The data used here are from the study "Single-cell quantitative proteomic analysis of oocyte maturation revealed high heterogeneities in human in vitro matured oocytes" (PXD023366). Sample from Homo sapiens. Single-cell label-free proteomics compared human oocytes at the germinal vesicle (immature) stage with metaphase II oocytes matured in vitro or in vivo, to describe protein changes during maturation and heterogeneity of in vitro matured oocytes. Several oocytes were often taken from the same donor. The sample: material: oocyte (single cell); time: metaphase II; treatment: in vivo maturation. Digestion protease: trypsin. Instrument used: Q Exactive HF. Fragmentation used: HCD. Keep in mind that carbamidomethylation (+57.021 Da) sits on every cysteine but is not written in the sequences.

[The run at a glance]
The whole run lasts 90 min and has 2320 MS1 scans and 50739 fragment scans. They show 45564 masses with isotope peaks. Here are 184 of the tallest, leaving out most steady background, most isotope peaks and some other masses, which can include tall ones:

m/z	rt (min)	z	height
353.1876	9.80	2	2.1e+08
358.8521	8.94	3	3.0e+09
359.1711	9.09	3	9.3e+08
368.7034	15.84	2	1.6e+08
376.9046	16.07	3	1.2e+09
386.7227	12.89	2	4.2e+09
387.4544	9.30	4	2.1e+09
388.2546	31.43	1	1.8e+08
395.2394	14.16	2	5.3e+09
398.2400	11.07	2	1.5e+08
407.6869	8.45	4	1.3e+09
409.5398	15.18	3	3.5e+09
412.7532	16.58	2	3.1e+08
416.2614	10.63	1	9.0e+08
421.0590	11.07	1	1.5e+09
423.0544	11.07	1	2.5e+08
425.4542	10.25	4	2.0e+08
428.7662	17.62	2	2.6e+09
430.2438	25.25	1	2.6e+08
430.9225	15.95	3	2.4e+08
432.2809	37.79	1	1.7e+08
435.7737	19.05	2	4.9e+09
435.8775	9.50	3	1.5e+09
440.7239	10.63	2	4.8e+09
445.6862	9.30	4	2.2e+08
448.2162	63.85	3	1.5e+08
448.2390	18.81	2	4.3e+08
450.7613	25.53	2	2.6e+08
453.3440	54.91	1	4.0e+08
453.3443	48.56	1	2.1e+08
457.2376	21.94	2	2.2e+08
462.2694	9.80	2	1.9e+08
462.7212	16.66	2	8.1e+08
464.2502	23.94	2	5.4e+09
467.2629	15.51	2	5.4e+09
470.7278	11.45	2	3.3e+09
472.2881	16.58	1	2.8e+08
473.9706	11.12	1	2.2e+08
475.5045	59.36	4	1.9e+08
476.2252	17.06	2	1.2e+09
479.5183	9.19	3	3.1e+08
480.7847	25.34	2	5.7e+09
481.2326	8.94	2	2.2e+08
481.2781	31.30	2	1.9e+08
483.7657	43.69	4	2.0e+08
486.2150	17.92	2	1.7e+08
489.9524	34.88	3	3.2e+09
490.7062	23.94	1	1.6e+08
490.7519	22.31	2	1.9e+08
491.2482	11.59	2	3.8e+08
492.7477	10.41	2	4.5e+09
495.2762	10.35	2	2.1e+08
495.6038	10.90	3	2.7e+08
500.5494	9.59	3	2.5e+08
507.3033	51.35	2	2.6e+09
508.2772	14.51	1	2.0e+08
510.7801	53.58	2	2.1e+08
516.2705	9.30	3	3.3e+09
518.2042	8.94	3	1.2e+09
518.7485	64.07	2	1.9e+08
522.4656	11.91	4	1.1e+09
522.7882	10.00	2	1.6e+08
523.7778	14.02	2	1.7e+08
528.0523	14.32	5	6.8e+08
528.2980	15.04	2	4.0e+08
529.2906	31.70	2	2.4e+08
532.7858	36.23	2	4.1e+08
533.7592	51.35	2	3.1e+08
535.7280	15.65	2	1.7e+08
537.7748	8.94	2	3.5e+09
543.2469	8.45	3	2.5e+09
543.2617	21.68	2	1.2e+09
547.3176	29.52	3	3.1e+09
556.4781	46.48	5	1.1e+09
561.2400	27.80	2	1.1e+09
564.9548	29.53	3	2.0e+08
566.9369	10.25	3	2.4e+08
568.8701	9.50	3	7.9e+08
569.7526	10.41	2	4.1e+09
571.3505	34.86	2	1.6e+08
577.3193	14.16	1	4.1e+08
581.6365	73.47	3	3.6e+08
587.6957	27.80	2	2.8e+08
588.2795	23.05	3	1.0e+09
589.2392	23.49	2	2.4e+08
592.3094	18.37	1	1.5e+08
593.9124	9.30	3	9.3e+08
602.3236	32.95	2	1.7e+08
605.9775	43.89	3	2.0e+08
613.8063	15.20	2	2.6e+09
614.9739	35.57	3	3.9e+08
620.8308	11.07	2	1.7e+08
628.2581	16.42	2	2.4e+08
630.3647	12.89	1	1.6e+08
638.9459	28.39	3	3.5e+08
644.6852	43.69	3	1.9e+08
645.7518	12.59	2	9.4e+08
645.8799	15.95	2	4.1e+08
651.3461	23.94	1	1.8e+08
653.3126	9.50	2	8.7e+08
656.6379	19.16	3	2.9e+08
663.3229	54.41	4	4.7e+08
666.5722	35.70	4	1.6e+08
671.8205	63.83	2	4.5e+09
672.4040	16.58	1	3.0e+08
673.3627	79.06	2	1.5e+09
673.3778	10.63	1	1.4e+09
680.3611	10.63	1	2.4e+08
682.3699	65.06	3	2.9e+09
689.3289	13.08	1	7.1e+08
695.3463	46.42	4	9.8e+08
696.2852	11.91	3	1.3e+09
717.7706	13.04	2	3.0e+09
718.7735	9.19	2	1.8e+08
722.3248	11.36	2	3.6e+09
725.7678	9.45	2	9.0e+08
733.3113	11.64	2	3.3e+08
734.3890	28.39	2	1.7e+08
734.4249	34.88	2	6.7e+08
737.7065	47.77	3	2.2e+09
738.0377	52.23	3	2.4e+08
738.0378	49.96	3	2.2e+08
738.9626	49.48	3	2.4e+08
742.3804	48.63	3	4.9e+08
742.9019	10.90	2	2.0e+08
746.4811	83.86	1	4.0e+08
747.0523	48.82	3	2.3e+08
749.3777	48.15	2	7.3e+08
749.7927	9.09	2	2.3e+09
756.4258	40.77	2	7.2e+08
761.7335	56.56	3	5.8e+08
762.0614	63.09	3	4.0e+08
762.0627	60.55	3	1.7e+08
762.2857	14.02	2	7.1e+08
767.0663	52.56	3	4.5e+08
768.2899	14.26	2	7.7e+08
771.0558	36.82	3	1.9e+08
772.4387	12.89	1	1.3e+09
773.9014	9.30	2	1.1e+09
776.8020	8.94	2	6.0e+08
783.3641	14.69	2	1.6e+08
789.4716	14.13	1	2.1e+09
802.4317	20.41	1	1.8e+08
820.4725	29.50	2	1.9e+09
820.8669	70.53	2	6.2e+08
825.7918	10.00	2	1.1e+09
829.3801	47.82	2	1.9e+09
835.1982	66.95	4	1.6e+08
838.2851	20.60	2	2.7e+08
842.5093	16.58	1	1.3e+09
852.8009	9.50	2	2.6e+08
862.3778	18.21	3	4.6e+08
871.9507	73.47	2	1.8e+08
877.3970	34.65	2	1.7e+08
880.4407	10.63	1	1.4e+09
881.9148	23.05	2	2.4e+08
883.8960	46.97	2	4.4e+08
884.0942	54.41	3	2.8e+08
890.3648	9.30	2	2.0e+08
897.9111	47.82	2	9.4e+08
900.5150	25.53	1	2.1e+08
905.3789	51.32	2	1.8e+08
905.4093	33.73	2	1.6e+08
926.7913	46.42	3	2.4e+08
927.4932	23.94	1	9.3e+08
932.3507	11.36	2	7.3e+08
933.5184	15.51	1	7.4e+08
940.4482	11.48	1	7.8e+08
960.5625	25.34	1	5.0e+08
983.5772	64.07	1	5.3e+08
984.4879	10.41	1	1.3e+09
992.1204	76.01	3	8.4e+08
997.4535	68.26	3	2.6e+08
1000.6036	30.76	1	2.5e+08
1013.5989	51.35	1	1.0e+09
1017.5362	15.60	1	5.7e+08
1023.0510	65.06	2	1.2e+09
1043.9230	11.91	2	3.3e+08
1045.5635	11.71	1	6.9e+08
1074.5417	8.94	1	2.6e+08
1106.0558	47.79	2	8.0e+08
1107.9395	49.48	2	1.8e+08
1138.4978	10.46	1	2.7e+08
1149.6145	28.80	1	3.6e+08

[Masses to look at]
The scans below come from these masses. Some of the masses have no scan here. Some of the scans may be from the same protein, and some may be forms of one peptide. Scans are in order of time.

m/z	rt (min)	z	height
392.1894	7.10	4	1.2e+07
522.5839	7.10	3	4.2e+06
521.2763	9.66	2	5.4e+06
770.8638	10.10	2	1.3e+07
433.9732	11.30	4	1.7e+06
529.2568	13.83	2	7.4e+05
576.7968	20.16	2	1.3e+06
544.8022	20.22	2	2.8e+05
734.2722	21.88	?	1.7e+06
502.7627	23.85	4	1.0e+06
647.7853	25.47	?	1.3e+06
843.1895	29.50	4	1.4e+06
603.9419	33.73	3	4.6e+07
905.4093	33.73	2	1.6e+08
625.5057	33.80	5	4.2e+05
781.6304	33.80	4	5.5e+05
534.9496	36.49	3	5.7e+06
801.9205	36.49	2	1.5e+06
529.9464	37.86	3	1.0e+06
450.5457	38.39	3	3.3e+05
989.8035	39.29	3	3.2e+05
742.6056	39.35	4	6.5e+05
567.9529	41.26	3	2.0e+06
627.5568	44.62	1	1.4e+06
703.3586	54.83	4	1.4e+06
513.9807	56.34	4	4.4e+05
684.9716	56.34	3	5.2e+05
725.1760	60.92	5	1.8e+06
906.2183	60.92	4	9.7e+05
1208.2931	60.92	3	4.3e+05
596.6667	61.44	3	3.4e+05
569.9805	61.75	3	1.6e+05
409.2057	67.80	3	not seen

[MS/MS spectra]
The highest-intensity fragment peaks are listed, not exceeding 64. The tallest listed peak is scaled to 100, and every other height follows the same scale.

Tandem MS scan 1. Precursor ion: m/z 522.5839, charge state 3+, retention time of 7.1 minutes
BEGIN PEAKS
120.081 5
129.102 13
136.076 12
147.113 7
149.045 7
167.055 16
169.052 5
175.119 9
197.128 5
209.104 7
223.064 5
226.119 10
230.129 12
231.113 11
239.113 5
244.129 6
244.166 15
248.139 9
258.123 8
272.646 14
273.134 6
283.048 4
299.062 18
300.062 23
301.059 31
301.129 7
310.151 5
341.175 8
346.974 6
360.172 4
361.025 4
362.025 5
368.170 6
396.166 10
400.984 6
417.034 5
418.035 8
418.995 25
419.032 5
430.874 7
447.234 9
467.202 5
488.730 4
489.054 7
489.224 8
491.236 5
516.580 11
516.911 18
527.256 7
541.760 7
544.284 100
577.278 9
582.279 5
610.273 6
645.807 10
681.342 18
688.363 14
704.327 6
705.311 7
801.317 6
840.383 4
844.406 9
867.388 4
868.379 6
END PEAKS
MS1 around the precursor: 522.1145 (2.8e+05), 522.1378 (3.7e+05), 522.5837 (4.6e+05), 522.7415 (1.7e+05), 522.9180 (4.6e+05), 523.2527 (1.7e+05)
Peak identities: immonium F at 120.081; immonium Y at 136.076; y1 at 175.119; int HA at 209.104; int TH at 239.113; a2 at 248.139; b2-H2O at 258.123; y5^2 at 272.646; int HY-CO at 273.134; int HY at 301.129; int HAT at 310.151; y6^2 at 341.175; b3-NH3 at 396.166; y11^3 at 430.874; y4 at 447.234; b4-NH3 at 467.202; y8^2 at 491.236; parent-H2O^3 at 516.580; parent-NH3^3 at 516.911; y5-NH3 at 527.256; y9^2 at 541.760; y5 at 544.284; y10^2 at 577.278; y11^2 at 645.807; y6 at 681.342; b6-H2O at 704.327; b6-NH3 at 705.311; y7 at 844.406; b7-H2O at 867.388; b7-NH3 at 868.379
Peptide matches:
  QFHATHYHPSNAR (prob. 0.99)
Source protein: Presequence protease, mitochondrial (PITRM1, Q5JRX3)

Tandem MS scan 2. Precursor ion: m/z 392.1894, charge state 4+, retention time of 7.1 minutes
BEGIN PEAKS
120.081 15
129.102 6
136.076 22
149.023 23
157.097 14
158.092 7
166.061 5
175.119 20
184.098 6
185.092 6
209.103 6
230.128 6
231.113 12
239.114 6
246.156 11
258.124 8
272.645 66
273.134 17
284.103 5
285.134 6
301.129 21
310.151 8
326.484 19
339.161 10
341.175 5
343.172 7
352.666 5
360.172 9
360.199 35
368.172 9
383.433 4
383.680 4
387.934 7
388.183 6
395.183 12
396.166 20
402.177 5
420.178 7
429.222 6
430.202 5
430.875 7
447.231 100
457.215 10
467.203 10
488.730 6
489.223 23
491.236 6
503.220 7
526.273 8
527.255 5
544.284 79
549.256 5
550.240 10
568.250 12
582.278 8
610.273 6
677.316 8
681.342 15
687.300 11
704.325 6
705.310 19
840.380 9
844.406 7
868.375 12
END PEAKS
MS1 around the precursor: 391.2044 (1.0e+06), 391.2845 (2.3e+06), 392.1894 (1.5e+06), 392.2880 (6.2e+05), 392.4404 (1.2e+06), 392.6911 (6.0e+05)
The same neutral mass as scan 1, in a different charge state and at about the same time. Recurring here: that scan's y4, y5, y5^2, y6, y6^2, y7, y8^2 and y11^3.
Peak identities: immonium F at 120.081; immonium Y at 136.076; int PS-CO at 157.097; y1-NH3 at 158.092; y1 at 175.119; int PS at 185.092; int HA at 209.103; int TH at 239.114; y2 at 246.156; b2-H2O at 258.124; y5^2 at 272.645; int HY-CO at 273.134; int FH at 285.134; int HY at 301.129; int HAT at 310.151; y6^2 at 341.175; y3-NH3 at 343.172; b6-H2O^2 at 352.666; y12^4 at 360.172; y3 at 360.199; parent-NH3^4 at 387.934; parent-NH3^4 iso1 at 388.183; b3-H2O at 395.183; b3-NH3 at 396.166; int THY at 402.177; y4-H2O at 429.222; y4-NH3 at 430.202; y11^3 at 430.875; y4 at 447.231; b4-NH3 at 467.203; y8^2 at 491.236; b8-NH3^2 at 503.220; y5-H2O at 526.273; y5-NH3 at 527.255; y5 at 544.284; b5-NH3 at 568.250; y6 at 681.342; b6-H2O at 704.325; b6-NH3 at 705.310; y7 at 844.406; b7-NH3 at 868.375
Peptide matches:
  QFHATHYHPSNAR (prob. 0.99)
Source protein: Presequence protease, mitochondrial (PITRM1, Q5JRX3)

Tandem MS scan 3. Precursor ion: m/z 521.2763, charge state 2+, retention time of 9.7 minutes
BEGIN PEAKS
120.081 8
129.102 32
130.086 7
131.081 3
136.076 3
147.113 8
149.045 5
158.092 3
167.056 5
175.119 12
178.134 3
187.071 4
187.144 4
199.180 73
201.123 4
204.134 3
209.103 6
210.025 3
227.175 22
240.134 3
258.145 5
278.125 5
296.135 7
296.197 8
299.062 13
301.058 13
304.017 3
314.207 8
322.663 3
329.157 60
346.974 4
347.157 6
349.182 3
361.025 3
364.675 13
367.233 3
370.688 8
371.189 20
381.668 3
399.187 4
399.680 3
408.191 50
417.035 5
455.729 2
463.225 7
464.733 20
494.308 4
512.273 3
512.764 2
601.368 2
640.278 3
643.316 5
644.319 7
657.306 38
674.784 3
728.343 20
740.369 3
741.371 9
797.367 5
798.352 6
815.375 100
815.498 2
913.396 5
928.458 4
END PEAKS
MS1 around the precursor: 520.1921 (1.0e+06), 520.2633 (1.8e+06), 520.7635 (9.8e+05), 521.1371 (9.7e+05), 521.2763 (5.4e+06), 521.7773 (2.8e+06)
Peak identities: y1-NH3 at 158.092; y1 at 175.119; a2 at 199.180; int IS at 201.123; int AH at 209.103; b2 at 227.175; int SAH-H2O at 278.125; int SAH at 296.135; b3-H2O at 296.197; b3 at 314.207; y6^2 at 329.157; y3 at 349.182; y7^2 at 364.675; b4-H2O at 367.233; y8-H2O^2 at 399.187; y8-NH3^2 at 399.680; y8^2 at 408.191; y9-H2O^2 at 455.729; y4 at 463.225; y9^2 at 464.733; parent-H2O^2 at 512.273; parent-NH3^2 at 512.764; y6-NH3 at 640.278; y6 at 657.306; y7 at 728.343; y8-H2O at 797.367; y8-NH3 at 798.352; y8 at 815.375; y9 at 928.458
Peptide matches:
  LISAHGNSSR (prob. 0.99)
Source protein: Bisphosphoglycerate mutase (BPGM, P07738)

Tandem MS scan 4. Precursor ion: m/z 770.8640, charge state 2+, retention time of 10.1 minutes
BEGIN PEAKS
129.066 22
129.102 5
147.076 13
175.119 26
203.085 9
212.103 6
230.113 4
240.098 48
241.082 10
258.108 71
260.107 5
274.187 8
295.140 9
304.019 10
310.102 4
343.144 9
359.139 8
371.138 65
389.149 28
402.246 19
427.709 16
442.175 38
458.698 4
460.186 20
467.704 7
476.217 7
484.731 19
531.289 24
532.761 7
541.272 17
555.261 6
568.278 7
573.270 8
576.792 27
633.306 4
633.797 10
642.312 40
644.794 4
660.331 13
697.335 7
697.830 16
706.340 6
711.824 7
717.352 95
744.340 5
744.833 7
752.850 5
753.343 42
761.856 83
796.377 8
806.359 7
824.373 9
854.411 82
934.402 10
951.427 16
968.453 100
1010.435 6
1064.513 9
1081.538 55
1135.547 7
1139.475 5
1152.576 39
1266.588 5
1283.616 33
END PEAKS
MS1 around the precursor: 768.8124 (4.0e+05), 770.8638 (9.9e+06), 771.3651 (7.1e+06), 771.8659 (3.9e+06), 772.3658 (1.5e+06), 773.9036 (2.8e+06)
Peak identities: y1 at 175.119; int MA at 203.085; a2 at 230.113; b2-H2O at 240.098; b2-NH3 at 241.082; b2 at 258.108; int QM at 260.107; y2 at 274.187; b3-H2O at 371.138; b3 at 389.149; y3 at 402.246; y7^2 at 427.709; b4-H2O at 442.175; b4 at 460.186; y8-NH3^2 at 476.217; y8^2 at 484.731; y4 at 531.289; y9-NH3^2 at 532.761; y9^2 at 541.272; b5-H2O at 555.261; y10-NH3^2 at 568.278; b5 at 573.270; y10^2 at 576.792; y11-H2O^2 at 633.306; y11-NH3^2 at 633.797; y11^2 at 642.312; y5 at 660.331; y12-H2O^2 at 697.335; y12-NH3^2 at 697.830; y12^2 at 706.340; y6 at 717.352; parent-H2O^2 at 761.856; a7 at 796.377; b7-H2O at 806.359; b7 at 824.373; y7 at 854.411; y8-NH3 at 951.427; y8 at 968.453; b9 at 1010.435; y9-NH3 at 1064.513; y9 at 1081.538; y10-NH3 at 1135.547; b10 at 1139.475; y10 at 1152.576; y11-NH3 at 1266.588; y11 at 1283.616
Peptide matches:
  EQMALNHGEEQVR (prob. 0.99)
Source protein: Bisphosphoglycerate mutase (BPGM, P07738)

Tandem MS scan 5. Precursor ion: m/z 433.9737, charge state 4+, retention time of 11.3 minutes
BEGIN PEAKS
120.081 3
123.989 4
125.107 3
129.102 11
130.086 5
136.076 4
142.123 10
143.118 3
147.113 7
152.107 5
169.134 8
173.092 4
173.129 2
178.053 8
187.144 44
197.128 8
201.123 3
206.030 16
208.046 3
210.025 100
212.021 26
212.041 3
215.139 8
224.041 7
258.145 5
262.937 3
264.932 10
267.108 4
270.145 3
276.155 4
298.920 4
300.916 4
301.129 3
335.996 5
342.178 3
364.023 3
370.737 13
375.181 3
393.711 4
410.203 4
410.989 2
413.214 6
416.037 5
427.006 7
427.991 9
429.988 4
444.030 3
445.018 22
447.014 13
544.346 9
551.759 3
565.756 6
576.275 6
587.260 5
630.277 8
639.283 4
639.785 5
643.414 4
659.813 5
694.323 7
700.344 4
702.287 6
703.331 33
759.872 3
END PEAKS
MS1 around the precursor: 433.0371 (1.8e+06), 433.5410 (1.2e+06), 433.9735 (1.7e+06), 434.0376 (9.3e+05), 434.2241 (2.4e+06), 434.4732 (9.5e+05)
Peak identities: y1-H2O at 129.102; y1-NH3 at 130.086; immonium Y at 136.076; y1 at 147.113; a2 at 187.144; b2-H2O at 197.128; b2 at 215.139; y2-H2O at 258.145; y2 at 276.155; int SMR at 375.181; y6^2 at 410.203; y3 at 413.214; y4 at 576.275; y10^2 at 659.813; y11-H2O^2 at 694.323; y11^2 at 703.331; y12^2 at 759.872
Peptide matches:
  LTLSMRPDDKYHEK (prob. 0.99)
Source protein: Presequence protease, mitochondrial (PITRM1, Q5JRX3)

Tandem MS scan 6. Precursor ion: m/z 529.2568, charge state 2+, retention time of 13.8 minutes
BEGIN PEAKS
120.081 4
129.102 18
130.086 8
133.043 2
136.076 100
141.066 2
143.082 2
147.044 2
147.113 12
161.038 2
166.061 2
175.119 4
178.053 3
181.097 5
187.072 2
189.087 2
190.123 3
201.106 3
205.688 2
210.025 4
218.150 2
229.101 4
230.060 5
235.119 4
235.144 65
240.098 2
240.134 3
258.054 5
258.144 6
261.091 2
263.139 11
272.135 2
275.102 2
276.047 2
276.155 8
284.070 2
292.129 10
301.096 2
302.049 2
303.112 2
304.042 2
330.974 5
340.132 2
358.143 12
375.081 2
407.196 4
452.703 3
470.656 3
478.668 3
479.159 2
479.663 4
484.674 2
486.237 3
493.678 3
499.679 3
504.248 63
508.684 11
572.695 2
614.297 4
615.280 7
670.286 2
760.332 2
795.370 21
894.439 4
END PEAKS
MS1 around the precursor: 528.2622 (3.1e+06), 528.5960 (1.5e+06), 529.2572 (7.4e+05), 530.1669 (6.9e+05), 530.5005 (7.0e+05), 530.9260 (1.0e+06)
Peak identities: y1-H2O at 129.102; y1-NH3 at 130.086; immonium Y at 136.076; y1 at 147.113; int PM-CO at 201.106; int PM at 229.101; a2 at 235.144; y2-H2O at 258.144; int ME at 261.091; b2 at 263.139; y2 at 276.155; int YQ at 292.129; int PME-H2O at 340.132; int PME at 358.143; y3 at 407.196; y4-H2O at 486.237; y4 at 504.248; y5-H2O at 614.297; y5-NH3 at 615.280; y6 at 795.370; y7 at 894.439
Peptide matches:
  YVYQPMEK (prob. 0.99)
Source protein: Coatomer subunit delta (ARCN1, P48444)

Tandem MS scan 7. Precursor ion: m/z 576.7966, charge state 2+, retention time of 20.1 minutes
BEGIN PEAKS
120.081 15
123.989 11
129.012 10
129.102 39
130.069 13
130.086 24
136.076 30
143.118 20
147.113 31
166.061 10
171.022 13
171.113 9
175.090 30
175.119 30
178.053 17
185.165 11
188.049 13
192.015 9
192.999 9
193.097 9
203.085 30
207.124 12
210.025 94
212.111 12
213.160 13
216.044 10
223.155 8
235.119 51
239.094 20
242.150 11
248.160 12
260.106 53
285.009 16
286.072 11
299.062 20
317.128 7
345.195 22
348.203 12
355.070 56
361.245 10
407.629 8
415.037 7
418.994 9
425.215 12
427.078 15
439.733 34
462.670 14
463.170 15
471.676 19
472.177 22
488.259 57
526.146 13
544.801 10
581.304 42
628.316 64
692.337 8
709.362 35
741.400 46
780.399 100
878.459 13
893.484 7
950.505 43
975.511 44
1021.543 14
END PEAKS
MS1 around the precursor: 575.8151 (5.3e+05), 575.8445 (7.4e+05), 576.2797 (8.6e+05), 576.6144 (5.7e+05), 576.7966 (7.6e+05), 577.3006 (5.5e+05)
Peak identities: immonium Y at 136.076; a2 at 175.090; y1 at 175.119; b2 at 203.085; int AGI at 242.150; b3 at 260.106; y3 at 425.215; y5 at 581.304; y6-NH3 at 692.337; y6 at 709.362; y7 at 780.399; y8 at 893.484; y9 at 950.505; y10 at 1021.543
Peptide matches:
  MAGIAQGVYSR (prob. 0.99)
Source protein: Acyl-CoA dehydrogenase family member 11 (ACAD11, Q709F0)

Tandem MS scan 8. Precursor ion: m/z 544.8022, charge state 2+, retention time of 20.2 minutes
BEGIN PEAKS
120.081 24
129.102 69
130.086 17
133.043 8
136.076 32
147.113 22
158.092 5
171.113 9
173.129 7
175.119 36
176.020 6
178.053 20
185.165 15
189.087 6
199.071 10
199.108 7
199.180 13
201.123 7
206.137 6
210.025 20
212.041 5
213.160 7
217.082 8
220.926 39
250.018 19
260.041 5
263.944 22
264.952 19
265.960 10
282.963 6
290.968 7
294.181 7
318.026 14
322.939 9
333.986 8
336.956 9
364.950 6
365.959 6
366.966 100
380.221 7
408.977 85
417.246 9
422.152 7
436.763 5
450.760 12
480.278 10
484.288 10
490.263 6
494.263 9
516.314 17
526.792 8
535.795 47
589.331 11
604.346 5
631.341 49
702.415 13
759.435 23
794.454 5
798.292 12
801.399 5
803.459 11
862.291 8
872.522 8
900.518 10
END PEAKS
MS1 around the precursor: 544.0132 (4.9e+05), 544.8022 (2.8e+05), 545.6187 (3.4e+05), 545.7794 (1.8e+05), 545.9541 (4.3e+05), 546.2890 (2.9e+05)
Peak identities: y1-NH3 at 158.092; y1 at 175.119; a2 at 189.087; b2-H2O at 199.071; b2 at 217.082; y6^2 at 380.221; y3 at 417.246; y7^2 at 436.763; y8^2 at 480.278; y4 at 516.314; parent-H2O^2 at 535.795; y5 at 631.341; y6 at 759.435; y7 at 872.522
Peptide matches:
  ESLKDVLER (prob. 0.99)
Source protein: Bisphosphoglycerate mutase (BPGM, P07738)

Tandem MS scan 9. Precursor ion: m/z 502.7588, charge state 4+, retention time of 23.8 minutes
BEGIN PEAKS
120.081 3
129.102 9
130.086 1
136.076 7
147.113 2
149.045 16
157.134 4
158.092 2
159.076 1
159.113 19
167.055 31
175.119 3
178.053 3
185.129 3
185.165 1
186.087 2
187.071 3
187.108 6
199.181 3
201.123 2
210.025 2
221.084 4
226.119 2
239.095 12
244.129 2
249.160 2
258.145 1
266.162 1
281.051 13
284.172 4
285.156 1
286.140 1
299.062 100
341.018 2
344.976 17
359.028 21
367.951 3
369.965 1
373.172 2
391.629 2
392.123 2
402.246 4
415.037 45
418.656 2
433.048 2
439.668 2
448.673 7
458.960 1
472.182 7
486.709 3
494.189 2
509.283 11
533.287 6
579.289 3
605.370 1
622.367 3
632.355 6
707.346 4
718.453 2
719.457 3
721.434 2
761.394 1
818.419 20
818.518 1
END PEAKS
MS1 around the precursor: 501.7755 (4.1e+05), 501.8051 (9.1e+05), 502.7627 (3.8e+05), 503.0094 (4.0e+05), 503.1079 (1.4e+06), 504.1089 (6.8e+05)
Peak identities: y1-H2O at 129.102; y1-NH3 at 130.086; y1 at 147.113; y2-H2O at 266.162; y2 at 284.172; y4 at 509.283; y5 at 622.367; y6 at 721.434
Peptide matches:
  MKPGATGESDLAEVLPQHK (prob. 0.90)
Source protein: Acyl-CoA dehydrogenase family member 11 (ACAD11, Q709F0)

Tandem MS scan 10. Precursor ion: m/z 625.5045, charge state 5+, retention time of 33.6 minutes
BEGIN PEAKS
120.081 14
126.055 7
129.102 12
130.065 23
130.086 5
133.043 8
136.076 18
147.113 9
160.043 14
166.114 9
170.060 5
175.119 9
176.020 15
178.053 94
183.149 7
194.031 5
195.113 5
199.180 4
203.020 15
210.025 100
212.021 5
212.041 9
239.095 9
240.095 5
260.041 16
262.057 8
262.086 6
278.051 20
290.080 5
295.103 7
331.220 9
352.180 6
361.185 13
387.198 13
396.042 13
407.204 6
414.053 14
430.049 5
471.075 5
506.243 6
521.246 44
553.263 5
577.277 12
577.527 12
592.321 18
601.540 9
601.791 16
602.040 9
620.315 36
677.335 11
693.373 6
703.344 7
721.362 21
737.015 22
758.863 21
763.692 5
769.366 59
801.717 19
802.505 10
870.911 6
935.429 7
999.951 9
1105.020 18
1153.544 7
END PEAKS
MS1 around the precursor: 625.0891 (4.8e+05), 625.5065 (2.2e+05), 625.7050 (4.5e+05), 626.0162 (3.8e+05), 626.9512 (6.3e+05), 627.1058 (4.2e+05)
Peak identities: immonium Y at 136.076; y2^2 at 166.114; y1 at 175.119; y2 at 331.220; b6-H2O^2 at 352.180; b6^2 at 361.185; b3 at 407.204; y11^3 at 506.243; b4 at 521.246; a5 at 592.321; b5 at 620.315; a6 at 693.373; b6 at 721.362; y17^3 at 737.015; y11^2 at 758.863; y18^3 at 769.366; y19^3 at 801.717; y13^2 at 870.911; y14^2 at 935.429; y15^2 at 999.951; y17^2 at 1105.020; y18^2 at 1153.544
Peptide matches:
  RSYNVTPPPIEESHPYYQEIYNDRR (prob. 0.99)
Source protein: Bisphosphoglycerate mutase (BPGM, P07738)

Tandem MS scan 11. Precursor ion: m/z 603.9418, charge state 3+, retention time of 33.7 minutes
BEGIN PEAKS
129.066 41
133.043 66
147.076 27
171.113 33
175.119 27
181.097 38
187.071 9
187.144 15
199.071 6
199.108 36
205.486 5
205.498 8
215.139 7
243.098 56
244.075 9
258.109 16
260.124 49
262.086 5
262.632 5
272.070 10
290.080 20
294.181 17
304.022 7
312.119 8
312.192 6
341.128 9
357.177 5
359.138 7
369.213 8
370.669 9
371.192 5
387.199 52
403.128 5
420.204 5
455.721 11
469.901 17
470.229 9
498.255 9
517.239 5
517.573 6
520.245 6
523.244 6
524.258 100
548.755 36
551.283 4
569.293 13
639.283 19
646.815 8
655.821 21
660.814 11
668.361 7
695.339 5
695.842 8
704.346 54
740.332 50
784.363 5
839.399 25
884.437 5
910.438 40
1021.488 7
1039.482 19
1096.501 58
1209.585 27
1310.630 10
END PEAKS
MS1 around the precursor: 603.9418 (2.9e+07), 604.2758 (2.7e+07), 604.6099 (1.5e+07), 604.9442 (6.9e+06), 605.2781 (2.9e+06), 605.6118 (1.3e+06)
Peak identities: immonium C(cam) at 133.043; int LG at 171.113; y1 at 175.119; int PT-H2O at 181.097; int GE at 187.071; int TL-CO at 187.144; int PT at 199.108; int TL at 215.139; b2 at 243.098; int GEA at 258.109; int EC-CO at 262.086; y4^2 at 262.632; int EC-H2O at 272.070; int EC at 290.080; int PTL-H2O at 294.181; int PTL at 312.192; int CPT-H2O at 341.128; int GEAV at 357.177; int CPT at 359.138; int PTLG at 369.213; y6^2 at 370.669; int LGEA at 371.192; y3 at 387.199; b3 at 403.128; y7^2 at 420.204; y8^2 at 455.721; y13^3 at 469.901; int PTLGE at 498.255; y9^2 at 520.245; y14^3 at 523.244; y4 at 524.258; y10^2 at 548.755; int PTLGEA at 569.293; y5 at 639.283; y12-H2O^2 at 646.815; y12^2 at 655.821; y13-H2O^2 at 695.339; y13^2 at 704.346; y6 at 740.332; y14^2 at 784.363; y7 at 839.399; y8 at 910.438; y9 at 1039.482; y10 at 1096.501; y11 at 1209.585; y12 at 1310.630
Peptide matches:
  (+42.01)-AECPTLGEAVTDHPDR (prob. 0.99)
Source protein: T-cell leukemia/lymphoma protein 1A (TCL1A, P56279)

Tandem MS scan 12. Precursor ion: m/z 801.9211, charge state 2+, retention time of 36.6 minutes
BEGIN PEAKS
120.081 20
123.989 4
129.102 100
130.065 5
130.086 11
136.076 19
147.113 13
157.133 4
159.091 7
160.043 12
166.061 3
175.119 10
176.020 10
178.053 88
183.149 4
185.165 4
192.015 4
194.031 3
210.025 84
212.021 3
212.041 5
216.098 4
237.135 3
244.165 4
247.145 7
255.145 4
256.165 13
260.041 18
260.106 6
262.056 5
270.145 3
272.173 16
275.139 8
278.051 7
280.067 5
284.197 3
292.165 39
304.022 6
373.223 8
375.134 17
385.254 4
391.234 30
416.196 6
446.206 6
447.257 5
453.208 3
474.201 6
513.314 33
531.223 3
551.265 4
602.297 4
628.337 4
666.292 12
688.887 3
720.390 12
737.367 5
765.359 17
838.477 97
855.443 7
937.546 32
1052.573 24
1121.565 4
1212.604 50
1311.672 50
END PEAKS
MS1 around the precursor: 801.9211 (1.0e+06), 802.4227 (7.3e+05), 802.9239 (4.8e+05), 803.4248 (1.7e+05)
Peak identities: immonium Y at 136.076; y1 at 175.119; y2-NH3 at 255.145; int VC at 260.106; y2 at 272.173; b2-NH3 at 275.139; b2 at 292.165; b3-H2O at 373.223; int VCD at 375.134; y3 at 385.254; b3 at 391.234; int VCDV at 474.201; y4 at 513.314; b4 at 551.265; y5 at 628.337; b5 at 666.292; y12^2 at 720.390; a6 at 737.367; b6 at 765.359; y7 at 838.477; y8 at 937.546; y9 at 1052.573; y10 at 1212.604; y11 at 1311.672
Peptide matches:
  YKVCDVPLDQLPR (prob. 0.99)
Source protein: Bisphosphoglycerate mutase (BPGM, P07738)

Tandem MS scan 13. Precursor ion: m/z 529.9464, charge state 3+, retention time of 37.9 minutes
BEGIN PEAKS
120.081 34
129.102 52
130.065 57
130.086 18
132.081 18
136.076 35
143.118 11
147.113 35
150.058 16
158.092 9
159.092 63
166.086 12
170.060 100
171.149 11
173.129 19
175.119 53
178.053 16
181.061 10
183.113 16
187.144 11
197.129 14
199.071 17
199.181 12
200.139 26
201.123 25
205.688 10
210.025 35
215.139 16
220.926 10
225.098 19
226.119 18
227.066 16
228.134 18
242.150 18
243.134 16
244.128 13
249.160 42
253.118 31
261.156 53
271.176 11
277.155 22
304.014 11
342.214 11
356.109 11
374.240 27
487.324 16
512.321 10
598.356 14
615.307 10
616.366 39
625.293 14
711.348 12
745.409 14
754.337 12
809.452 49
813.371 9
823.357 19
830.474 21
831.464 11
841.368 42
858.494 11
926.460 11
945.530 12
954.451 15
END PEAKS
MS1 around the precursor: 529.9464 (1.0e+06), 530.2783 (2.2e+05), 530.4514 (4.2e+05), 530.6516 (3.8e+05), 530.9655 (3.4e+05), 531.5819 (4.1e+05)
Peak identities: y1-H2O at 129.102; y1-NH3 at 130.086; y1 at 147.113; b2-H2O at 227.066; y2-NH3 at 244.128; y2 at 261.156; b3-H2O at 356.109; y3 at 374.240; y4 at 487.324; y5-H2O at 598.356; y5 at 616.366; b5-H2O at 625.293; b6-H2O at 754.337; b7-H2O at 841.368; y8 at 945.530; b8-H2O at 954.451
Peptide matches:
  EDELRESIEIINK (prob. 0.99)
Source protein: Ornithine aminotransferase, mitochondrial (OAT, P04181)

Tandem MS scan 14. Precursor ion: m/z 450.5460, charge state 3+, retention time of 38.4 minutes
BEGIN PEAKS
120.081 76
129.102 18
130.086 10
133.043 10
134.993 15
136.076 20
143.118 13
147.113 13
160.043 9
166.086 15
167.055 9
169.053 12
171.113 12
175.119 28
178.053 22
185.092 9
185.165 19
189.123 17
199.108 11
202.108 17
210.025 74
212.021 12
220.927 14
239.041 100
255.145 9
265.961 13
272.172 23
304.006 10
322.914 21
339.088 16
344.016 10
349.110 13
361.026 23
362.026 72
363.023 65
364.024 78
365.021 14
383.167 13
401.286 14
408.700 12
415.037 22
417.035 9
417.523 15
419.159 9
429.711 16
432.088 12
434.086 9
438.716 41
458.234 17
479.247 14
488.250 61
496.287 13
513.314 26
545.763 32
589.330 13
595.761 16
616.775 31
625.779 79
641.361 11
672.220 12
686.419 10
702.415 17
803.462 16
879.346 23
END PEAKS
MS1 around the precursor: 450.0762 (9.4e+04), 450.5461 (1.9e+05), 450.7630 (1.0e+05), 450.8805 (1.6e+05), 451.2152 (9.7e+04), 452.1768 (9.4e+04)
Relative to scan 12, this peptide measures about 253.21 Da lighter. Recurring here: scan 12's y1, y2 and y4.
Peak identities: immonium C(cam) at 133.043; y1 at 175.119; y2-NH3 at 255.145; y2 at 272.172; y10^3 at 417.523; y7-H2O^2 at 429.711; y7^2 at 438.716; y8-H2O^2 at 479.247; y8^2 at 488.250; y4-NH3 at 496.287; y4 at 513.314; y9^2 at 545.763; y10-H2O^2 at 616.775; y10^2 at 625.779
Peptide matches:
  VCDVPLDQLPR and a calcium ion in place of two protons (+37.947 Da), position not fixed by the fragments (prob. 0.90)
Source protein: Bisphosphoglycerate mutase (BPGM, P07738)

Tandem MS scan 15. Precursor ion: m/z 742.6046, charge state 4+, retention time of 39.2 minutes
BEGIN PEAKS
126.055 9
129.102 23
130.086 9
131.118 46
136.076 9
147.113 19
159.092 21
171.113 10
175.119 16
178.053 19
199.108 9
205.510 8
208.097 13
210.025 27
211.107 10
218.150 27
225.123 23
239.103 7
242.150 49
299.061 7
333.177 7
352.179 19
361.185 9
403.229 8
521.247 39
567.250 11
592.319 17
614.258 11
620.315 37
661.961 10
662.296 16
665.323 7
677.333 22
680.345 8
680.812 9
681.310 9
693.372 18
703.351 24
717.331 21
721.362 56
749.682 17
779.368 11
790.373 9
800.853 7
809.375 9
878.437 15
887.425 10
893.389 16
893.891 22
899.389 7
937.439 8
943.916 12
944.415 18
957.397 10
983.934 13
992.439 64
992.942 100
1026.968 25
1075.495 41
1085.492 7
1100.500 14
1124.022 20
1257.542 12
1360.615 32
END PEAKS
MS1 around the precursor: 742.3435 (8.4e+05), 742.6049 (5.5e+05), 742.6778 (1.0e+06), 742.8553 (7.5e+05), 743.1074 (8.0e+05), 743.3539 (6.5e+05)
Compared with scan 10, this peptide measures about 156.10 Da lighter. Recurring here: scan 10's b4, b5, b6, b6^2 and y1. Moved by the same mass, divided by the ion's charge: that scan's y11^2 to 680.812 (y10^2 here), y17^2 to 1026.968 (y16^2 here), y18^2 to 1075.495 (y17^2 here), y18^3 to 717.331 (y17^3 here), y19^3 to 749.682 (y18^3 here).
Peak identities: immonium Y at 136.076; y1 at 175.119; b6-H2O^2 at 352.179; b6^2 at 361.185; b4 at 521.247; y4 at 567.250; a5 at 592.319; b5 at 620.315; y10^2 at 680.812; y10^2 iso1 at 681.310; a6 at 693.372; b6-H2O at 703.351; y17^3 at 717.331; b6 at 721.362; y18^3 at 749.682; y6 at 809.375; y7 at 937.439; y16^2 at 1026.968; y17^2 at 1075.495; y8 at 1100.500; y18^2 at 1124.022; y10 at 1360.615
Peptide matches:
  RSYNVTPPPIEESHPYYQEIYNDR (prob. 0.99)
Source protein: Bisphosphoglycerate mutase (BPGM, P07738)

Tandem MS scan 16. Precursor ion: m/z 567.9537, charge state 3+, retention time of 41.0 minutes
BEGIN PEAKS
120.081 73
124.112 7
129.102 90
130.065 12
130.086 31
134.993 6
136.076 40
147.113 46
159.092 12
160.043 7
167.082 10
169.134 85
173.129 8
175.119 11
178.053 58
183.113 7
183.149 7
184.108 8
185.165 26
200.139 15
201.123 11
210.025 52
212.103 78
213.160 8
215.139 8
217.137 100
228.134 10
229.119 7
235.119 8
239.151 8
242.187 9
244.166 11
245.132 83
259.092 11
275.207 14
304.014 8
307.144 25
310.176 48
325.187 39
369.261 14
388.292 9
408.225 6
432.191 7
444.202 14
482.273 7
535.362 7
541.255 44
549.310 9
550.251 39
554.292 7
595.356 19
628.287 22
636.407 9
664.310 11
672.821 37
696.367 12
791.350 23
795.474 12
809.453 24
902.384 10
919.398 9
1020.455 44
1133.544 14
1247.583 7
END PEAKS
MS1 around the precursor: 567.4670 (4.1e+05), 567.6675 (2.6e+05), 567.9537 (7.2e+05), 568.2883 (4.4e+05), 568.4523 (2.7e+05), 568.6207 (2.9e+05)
Peak identities: y1-H2O at 129.102; y1-NH3 at 130.086; immonium Y at 136.076; y1 at 147.113; a2 at 217.137; b2 at 245.132; y2 at 307.144; int IPN at 325.187; y3 at 444.202; y4 at 541.255; int PNITQ at 554.292; y5 at 628.287; y11-NH3^2 at 664.310; y11^2 at 672.821; y6 at 791.350; y7-NH3 at 902.384; y8 at 1020.455; y9 at 1133.544; y10 at 1247.583
Peptide matches:
  LMIPNITQYSPHCK (prob. 0.99)
Source protein: L-lactate dehydrogenase A-like 6A (LDHAL6A, Q6ZMR3)

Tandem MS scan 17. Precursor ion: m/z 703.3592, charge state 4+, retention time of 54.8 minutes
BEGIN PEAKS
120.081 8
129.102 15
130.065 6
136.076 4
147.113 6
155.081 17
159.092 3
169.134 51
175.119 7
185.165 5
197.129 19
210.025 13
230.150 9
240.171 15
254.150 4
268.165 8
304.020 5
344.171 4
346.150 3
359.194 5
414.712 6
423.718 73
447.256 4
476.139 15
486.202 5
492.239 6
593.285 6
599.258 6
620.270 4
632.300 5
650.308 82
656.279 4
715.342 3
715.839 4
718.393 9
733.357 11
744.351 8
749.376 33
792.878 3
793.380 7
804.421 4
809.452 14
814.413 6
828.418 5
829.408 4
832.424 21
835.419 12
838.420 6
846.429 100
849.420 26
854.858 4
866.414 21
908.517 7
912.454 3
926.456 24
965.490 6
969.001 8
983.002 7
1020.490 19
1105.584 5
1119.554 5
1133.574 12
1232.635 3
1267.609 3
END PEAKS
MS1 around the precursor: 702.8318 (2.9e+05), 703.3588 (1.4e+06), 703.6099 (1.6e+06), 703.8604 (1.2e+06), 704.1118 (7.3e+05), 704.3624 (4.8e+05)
Peak identities: immonium Y at 136.076; int GP at 155.081; immonium W at 159.092; int VP-CO at 169.134; y1 at 175.119; int VP at 197.129; b2 at 230.150; int PVG at 254.150; int GPI at 268.165; y2-NH3 at 344.171; b3 at 359.194; y7-H2O^2 at 414.712; y7^2 at 423.718; y3 at 492.239; y4 at 593.285; int PSNHY at 599.258; b5 at 620.270; y5-H2O at 632.300; y5 at 650.308; int PSNHYG at 656.279; b6-H2O at 715.342; b12^2 at 715.839; b6 at 733.357; b13^2 at 744.351; y6 at 749.376; b14^2 at 792.878; b14^2 iso1 at 793.380; b7-H2O at 814.413; y7-H2O at 828.418; y7-NH3 at 829.408; b7 at 832.424; y7 at 846.429; b15^2 at 849.420; b8-NH3 at 912.454; b17^2 at 926.456; b18^2 at 983.002; b11 at 1267.609
Peptide matches:
  TKECTIVPSNHYGPIPGIPVGTMWR (prob. 0.99)
Source protein: E3 ubiquitin-protein ligase UHRF1 (UHRF1, Q96T88)

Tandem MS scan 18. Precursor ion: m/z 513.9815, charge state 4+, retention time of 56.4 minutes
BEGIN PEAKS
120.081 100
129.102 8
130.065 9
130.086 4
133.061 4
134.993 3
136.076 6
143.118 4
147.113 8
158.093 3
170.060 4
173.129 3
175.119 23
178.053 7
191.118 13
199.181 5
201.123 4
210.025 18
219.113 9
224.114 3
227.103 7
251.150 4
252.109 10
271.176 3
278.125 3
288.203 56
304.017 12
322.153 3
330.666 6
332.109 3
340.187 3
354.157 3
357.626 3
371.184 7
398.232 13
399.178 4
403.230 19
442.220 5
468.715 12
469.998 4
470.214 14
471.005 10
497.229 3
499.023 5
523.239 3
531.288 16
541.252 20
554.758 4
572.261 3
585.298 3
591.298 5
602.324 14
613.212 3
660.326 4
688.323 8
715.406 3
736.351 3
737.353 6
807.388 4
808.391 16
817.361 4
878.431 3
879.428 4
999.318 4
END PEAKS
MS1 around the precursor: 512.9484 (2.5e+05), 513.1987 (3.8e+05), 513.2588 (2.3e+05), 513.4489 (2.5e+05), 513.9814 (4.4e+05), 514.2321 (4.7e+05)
Peak identities: immonium F at 120.081; y1-NH3 at 158.093; y1 at 175.119; int FA-CO at 191.118; int FA at 219.113; a3 at 224.114; int PE at 227.103; b3 at 252.109; y2-NH3 at 271.176; y2 at 288.203; int PEL at 340.187; a4 at 371.184; b4 at 399.178; y3 at 403.230; a5 at 442.220; b5 at 470.214; b6-H2O at 523.239; y4 at 531.288; b6 at 541.252; y5-NH3 at 585.298; y5 at 602.324; b11^2 at 613.212; a7 at 660.326; b7 at 688.323; y6 at 715.406; b8 at 817.361; b9 at 999.318
Peptide matches:
  GGHFAAFEEPELLAQDIR with an iron(III) ion in place of three protons (+52.911 Da); the site is not settled (prob. 0.90)
Source protein: Epoxide hydrolase 1 (EPHX1, P07099)

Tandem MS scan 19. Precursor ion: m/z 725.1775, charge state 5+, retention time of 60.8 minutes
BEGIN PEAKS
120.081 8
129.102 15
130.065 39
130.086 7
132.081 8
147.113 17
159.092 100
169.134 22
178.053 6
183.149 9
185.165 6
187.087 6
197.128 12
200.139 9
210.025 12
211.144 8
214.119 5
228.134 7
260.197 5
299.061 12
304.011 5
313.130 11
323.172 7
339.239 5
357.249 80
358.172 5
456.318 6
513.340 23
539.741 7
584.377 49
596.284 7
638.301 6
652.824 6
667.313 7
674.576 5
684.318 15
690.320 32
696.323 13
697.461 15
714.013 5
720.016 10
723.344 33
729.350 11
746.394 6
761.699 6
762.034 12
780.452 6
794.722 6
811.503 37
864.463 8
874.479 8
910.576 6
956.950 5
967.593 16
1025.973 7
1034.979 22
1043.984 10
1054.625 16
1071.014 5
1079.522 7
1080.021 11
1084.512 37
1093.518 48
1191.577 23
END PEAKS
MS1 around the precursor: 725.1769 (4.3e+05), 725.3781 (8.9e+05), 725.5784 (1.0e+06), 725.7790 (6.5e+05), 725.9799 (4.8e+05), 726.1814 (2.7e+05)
Peak identities: y1-H2O at 129.102; y1-NH3 at 130.086; y1 at 147.113; immonium W at 159.092; int VP-CO at 169.134; int PL-CO at 183.149; int VP at 197.128; int NI-CO at 200.139; int PL at 211.144; int VN at 214.119; int NI at 228.134; y2 at 260.197; y3-H2O at 339.239; y3 at 357.249; int SGVN at 358.172; y4 at 456.318; y5 at 513.340; b10^2 at 539.741; y6 at 584.377; b11^2 at 596.284; b18^3 at 638.301; b12^2 at 652.824; b19^3 at 667.313; b20^3 at 696.323; y7 at 697.461; b21^3 at 729.350; b22^3 at 761.699; b22^3 iso1 at 762.034; b23^3 at 794.722; y8 at 811.503; y9 at 910.576; b18^2 at 956.950; y10 at 967.593; b20-H2O^2 at 1034.979; b20^2 at 1043.984; y11 at 1054.625; b21-H2O^2 at 1084.512; b21^2 at 1093.518
Peptide matches:
  LGIHSESCHGLILGEHGDSSVPVWSGVNIAGVPLK (prob. 0.99)
Source protein: L-lactate dehydrogenase A-like 6A (LDHAL6A, Q6ZMR3)

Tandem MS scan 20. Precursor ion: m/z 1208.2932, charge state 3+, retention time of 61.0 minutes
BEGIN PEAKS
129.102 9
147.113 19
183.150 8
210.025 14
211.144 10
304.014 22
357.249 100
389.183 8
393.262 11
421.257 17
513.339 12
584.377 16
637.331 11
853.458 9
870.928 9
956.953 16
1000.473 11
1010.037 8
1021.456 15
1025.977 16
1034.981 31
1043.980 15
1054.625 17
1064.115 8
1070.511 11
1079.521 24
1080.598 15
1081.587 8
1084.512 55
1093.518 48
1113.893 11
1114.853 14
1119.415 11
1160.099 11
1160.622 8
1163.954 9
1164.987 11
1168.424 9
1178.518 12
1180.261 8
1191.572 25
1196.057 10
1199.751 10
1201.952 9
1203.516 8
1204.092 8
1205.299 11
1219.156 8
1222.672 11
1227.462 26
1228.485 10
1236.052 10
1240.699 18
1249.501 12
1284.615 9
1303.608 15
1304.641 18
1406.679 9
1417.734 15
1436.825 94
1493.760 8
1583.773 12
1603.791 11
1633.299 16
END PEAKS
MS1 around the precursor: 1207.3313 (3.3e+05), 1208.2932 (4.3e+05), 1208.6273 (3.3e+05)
Peak identities: y1-H2O at 129.102; y1 at 147.113; int PL-CO at 183.150; int PL at 211.144; y3 at 357.249; a4 at 393.262; b4 at 421.257; y5 at 513.339; y6 at 584.377; b6 at 637.331; b16^2 at 870.928; b18^2 at 956.953; b19^2 at 1000.473; y20^2 at 1010.037; b9 at 1021.456; b20-H2O^2 at 1034.981; b20^2 at 1043.980; y11 at 1054.625; b21-H2O^2 at 1084.512; b21^2 at 1093.518; parent-H2O^3 at 1201.952; y12 at 1240.699; b24^2 at 1284.615; b12 at 1304.641; b13 at 1417.734; y14 at 1436.825; b31^2 at 1583.773; b15 at 1603.791; b32^2 at 1633.299
Peptide matches:
  LGIHSESCHGLILGEHGDSSVPVWSGVNIAGVPLK selected as M+1 (prob. 0.99)
Source protein: L-lactate dehydrogenase A-like 6A (LDHAL6A, Q6ZMR3)

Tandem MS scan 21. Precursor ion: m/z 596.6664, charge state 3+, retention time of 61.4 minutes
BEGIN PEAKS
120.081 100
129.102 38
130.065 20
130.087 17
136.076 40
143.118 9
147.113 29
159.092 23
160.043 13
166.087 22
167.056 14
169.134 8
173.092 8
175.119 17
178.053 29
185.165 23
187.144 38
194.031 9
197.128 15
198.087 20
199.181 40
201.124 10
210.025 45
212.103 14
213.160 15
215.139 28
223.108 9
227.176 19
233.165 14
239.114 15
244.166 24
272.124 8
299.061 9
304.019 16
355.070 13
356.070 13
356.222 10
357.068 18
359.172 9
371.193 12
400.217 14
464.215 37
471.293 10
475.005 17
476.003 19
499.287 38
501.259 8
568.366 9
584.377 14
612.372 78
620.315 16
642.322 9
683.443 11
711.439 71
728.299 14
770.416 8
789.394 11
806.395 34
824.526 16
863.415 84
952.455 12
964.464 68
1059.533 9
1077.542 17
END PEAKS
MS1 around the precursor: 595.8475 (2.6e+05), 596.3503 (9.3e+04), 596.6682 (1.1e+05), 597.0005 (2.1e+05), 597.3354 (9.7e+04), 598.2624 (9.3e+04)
Peak identities: immonium F at 120.081; immonium W at 159.092; y1 at 166.087; int VI-CO at 185.165; int LT-CO at 187.144; int LT-H2O at 197.128; int VI at 213.160; int LT at 215.139; y2 at 223.108; int GDV at 272.124; b7^2 at 356.222; int GDVV at 371.193; b4 at 400.217; y5 at 464.215; a5 at 471.293; b5 at 499.287; int TGWR at 501.259; a6 at 584.377; b6 at 612.372; y6 at 620.315; a7 at 683.443; b7 at 711.439; y7 at 806.395; b8 at 824.526; y8 at 863.415; y9 at 964.464; y10-H2O at 1059.533; y10 at 1077.542
Peptide matches:
  KGDVVIVLTGWRPGSGF (prob. 0.99)
Source protein: Pyruvate kinase PKM (PKM, P14618)

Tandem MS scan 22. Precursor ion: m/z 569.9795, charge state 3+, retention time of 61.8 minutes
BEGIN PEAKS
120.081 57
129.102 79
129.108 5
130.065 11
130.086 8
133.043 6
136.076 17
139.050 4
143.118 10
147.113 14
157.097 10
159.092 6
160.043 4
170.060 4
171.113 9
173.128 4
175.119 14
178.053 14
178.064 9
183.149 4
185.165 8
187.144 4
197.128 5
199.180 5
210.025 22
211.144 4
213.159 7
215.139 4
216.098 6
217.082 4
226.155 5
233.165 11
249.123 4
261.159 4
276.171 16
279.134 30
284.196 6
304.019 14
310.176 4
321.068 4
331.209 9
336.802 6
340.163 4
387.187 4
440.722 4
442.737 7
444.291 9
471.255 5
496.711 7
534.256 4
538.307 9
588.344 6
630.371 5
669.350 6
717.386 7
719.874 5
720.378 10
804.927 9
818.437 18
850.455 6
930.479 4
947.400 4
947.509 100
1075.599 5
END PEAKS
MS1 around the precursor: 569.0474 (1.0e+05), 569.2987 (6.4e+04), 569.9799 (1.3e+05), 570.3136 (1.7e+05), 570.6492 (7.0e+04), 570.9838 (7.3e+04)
Peak identities: immonium F at 120.081; a2 at 129.102; immonium Y at 136.076; int GL-CO at 143.118; b2 at 157.097; immonium W at 159.092; int GL at 171.113; y1 at 175.119; int LT-CO at 187.144; int LT-H2O at 197.128; int LT at 215.139; int TD at 217.082; int KP at 226.155; int FK at 276.171; y3 at 331.209; int GLTD at 387.187; y4 at 444.291; y9^2 at 538.307; y5 at 630.371; y11^2 at 669.350; y12^2 at 719.874; y14^2 at 804.927; y7 at 850.455; y8-NH3 at 930.479; y8 at 947.509; y9 at 1075.599
Peptide matches:
  VGLTDFKPGYWIGVR (prob. 0.99)
Source protein: Tubulin-folding cofactor B (TBCB, Q99426)

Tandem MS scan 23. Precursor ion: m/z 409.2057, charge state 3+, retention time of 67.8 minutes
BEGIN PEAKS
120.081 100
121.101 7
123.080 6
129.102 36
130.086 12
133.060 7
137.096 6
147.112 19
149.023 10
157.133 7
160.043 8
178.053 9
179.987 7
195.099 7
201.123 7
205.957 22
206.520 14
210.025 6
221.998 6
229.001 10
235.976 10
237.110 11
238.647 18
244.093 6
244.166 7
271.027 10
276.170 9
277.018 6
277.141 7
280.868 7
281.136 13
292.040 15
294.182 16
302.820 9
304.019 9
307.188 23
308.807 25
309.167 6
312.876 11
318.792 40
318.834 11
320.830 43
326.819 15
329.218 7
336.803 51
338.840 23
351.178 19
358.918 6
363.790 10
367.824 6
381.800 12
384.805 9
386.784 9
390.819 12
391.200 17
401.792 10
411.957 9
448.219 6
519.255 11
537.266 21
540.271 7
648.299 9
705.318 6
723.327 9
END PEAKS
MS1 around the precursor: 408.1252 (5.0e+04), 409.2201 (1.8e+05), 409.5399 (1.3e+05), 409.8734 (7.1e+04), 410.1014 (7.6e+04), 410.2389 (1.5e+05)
Peak identities: no assignments
Peptide matches: unknown

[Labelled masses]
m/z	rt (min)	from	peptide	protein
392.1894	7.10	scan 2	QFHATHYHPSNAR	PITRM1
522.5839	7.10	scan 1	QFHATHYHPSNAR	PITRM1
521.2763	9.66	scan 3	LISAHGNSSR	BPGM
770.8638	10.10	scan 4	EQMALNHGEEQVR	BPGM
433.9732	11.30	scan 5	LTLSMRPDDKYHEK	PITRM1
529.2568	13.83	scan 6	YVYQPMEK	ARCN1
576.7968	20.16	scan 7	MAGIAQGVYSR	ACAD11
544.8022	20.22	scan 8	ESLKDVLER	BPGM
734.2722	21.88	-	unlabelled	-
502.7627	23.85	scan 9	MKPGATGESDLAEVLPQHK	ACAD11
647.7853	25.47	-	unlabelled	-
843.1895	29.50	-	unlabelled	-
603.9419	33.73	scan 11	(+42.01)-AECPTLGEAVTDHPDR	TCL1A
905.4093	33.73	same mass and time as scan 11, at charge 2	(+42.01)-AECPTLGEAVTDHPDR	TCL1A
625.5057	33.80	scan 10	RSYNVTPPPIEESHPYYQEIYNDRR	BPGM
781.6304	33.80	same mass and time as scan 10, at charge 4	RSYNVTPPPIEESHPYYQEIYNDRR	BPGM
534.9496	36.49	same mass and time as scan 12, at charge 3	YKVCDVPLDQLPR	BPGM
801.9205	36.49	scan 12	YKVCDVPLDQLPR	BPGM
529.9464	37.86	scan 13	EDELRESIEIINK	OAT
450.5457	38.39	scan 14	VCDVPLDQLPR, carrying a calcium ion in place of two protons (+37.947 Da) at an undetermined site	BPGM
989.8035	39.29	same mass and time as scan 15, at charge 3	RSYNVTPPPIEESHPYYQEIYNDR	BPGM
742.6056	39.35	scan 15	RSYNVTPPPIEESHPYYQEIYNDR	BPGM
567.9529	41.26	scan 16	LMIPNITQYSPHCK	LDHAL6A
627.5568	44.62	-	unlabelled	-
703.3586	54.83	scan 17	TKECTIVPSNHYGPIPGIPVGTMWR	UHRF1
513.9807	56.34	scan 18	GGHFAAFEEPELLAQDIR, carrying an iron(III) ion in place of three protons (+52.911 Da) at an undetermined site	EPHX1
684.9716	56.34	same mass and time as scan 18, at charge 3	GGHFAAFEEPELLAQDIR with an iron(III) ion in place of three protons (+52.911 Da); the site is not settled	EPHX1
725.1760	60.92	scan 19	LGIHSESCHGLILGEHGDSSVPVWSGVNIAGVPLK	LDHAL6A
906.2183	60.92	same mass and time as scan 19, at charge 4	LGIHSESCHGLILGEHGDSSVPVWSGVNIAGVPLK	LDHAL6A
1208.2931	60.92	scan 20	LGIHSESCHGLILGEHGDSSVPVWSGVNIAGVPLK selected as M+1	LDHAL6A
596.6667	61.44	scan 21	KGDVVIVLTGWRPGSGF	PKM
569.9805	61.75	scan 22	VGLTDFKPGYWIGVR	TBCB
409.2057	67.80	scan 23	unlabelled	-

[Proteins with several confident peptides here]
- Scans 1, 2 and 5: 2 peptides of Presequence protease, mitochondrial (PITRM1, Q5JRX3). These scans cover residues 252-264 and 500-513 of its 1037 residues.
- Scans 3, 4, 8, 10, 12, 14 and 15: 7 peptides of Bisphosphoglycerate mutase (BPGM, P07738). These scans cover residues 101-113, 117-154, 156-164 and 184-193 of its 259 residues.
- Scans 7 and 9: 2 peptides of Acyl-CoA dehydrogenase family member 11 (ACAD11, Q709F0). These scans cover residues 1-19 and 316-326 of its 780 residues.
- Scans 16, 19 and 20: 2 peptides of L-lactate dehydrogenase A-like 6A (LDHAL6A, Q6ZMR3). These scans cover residues 119-132 and 178-212 of its 332 residues.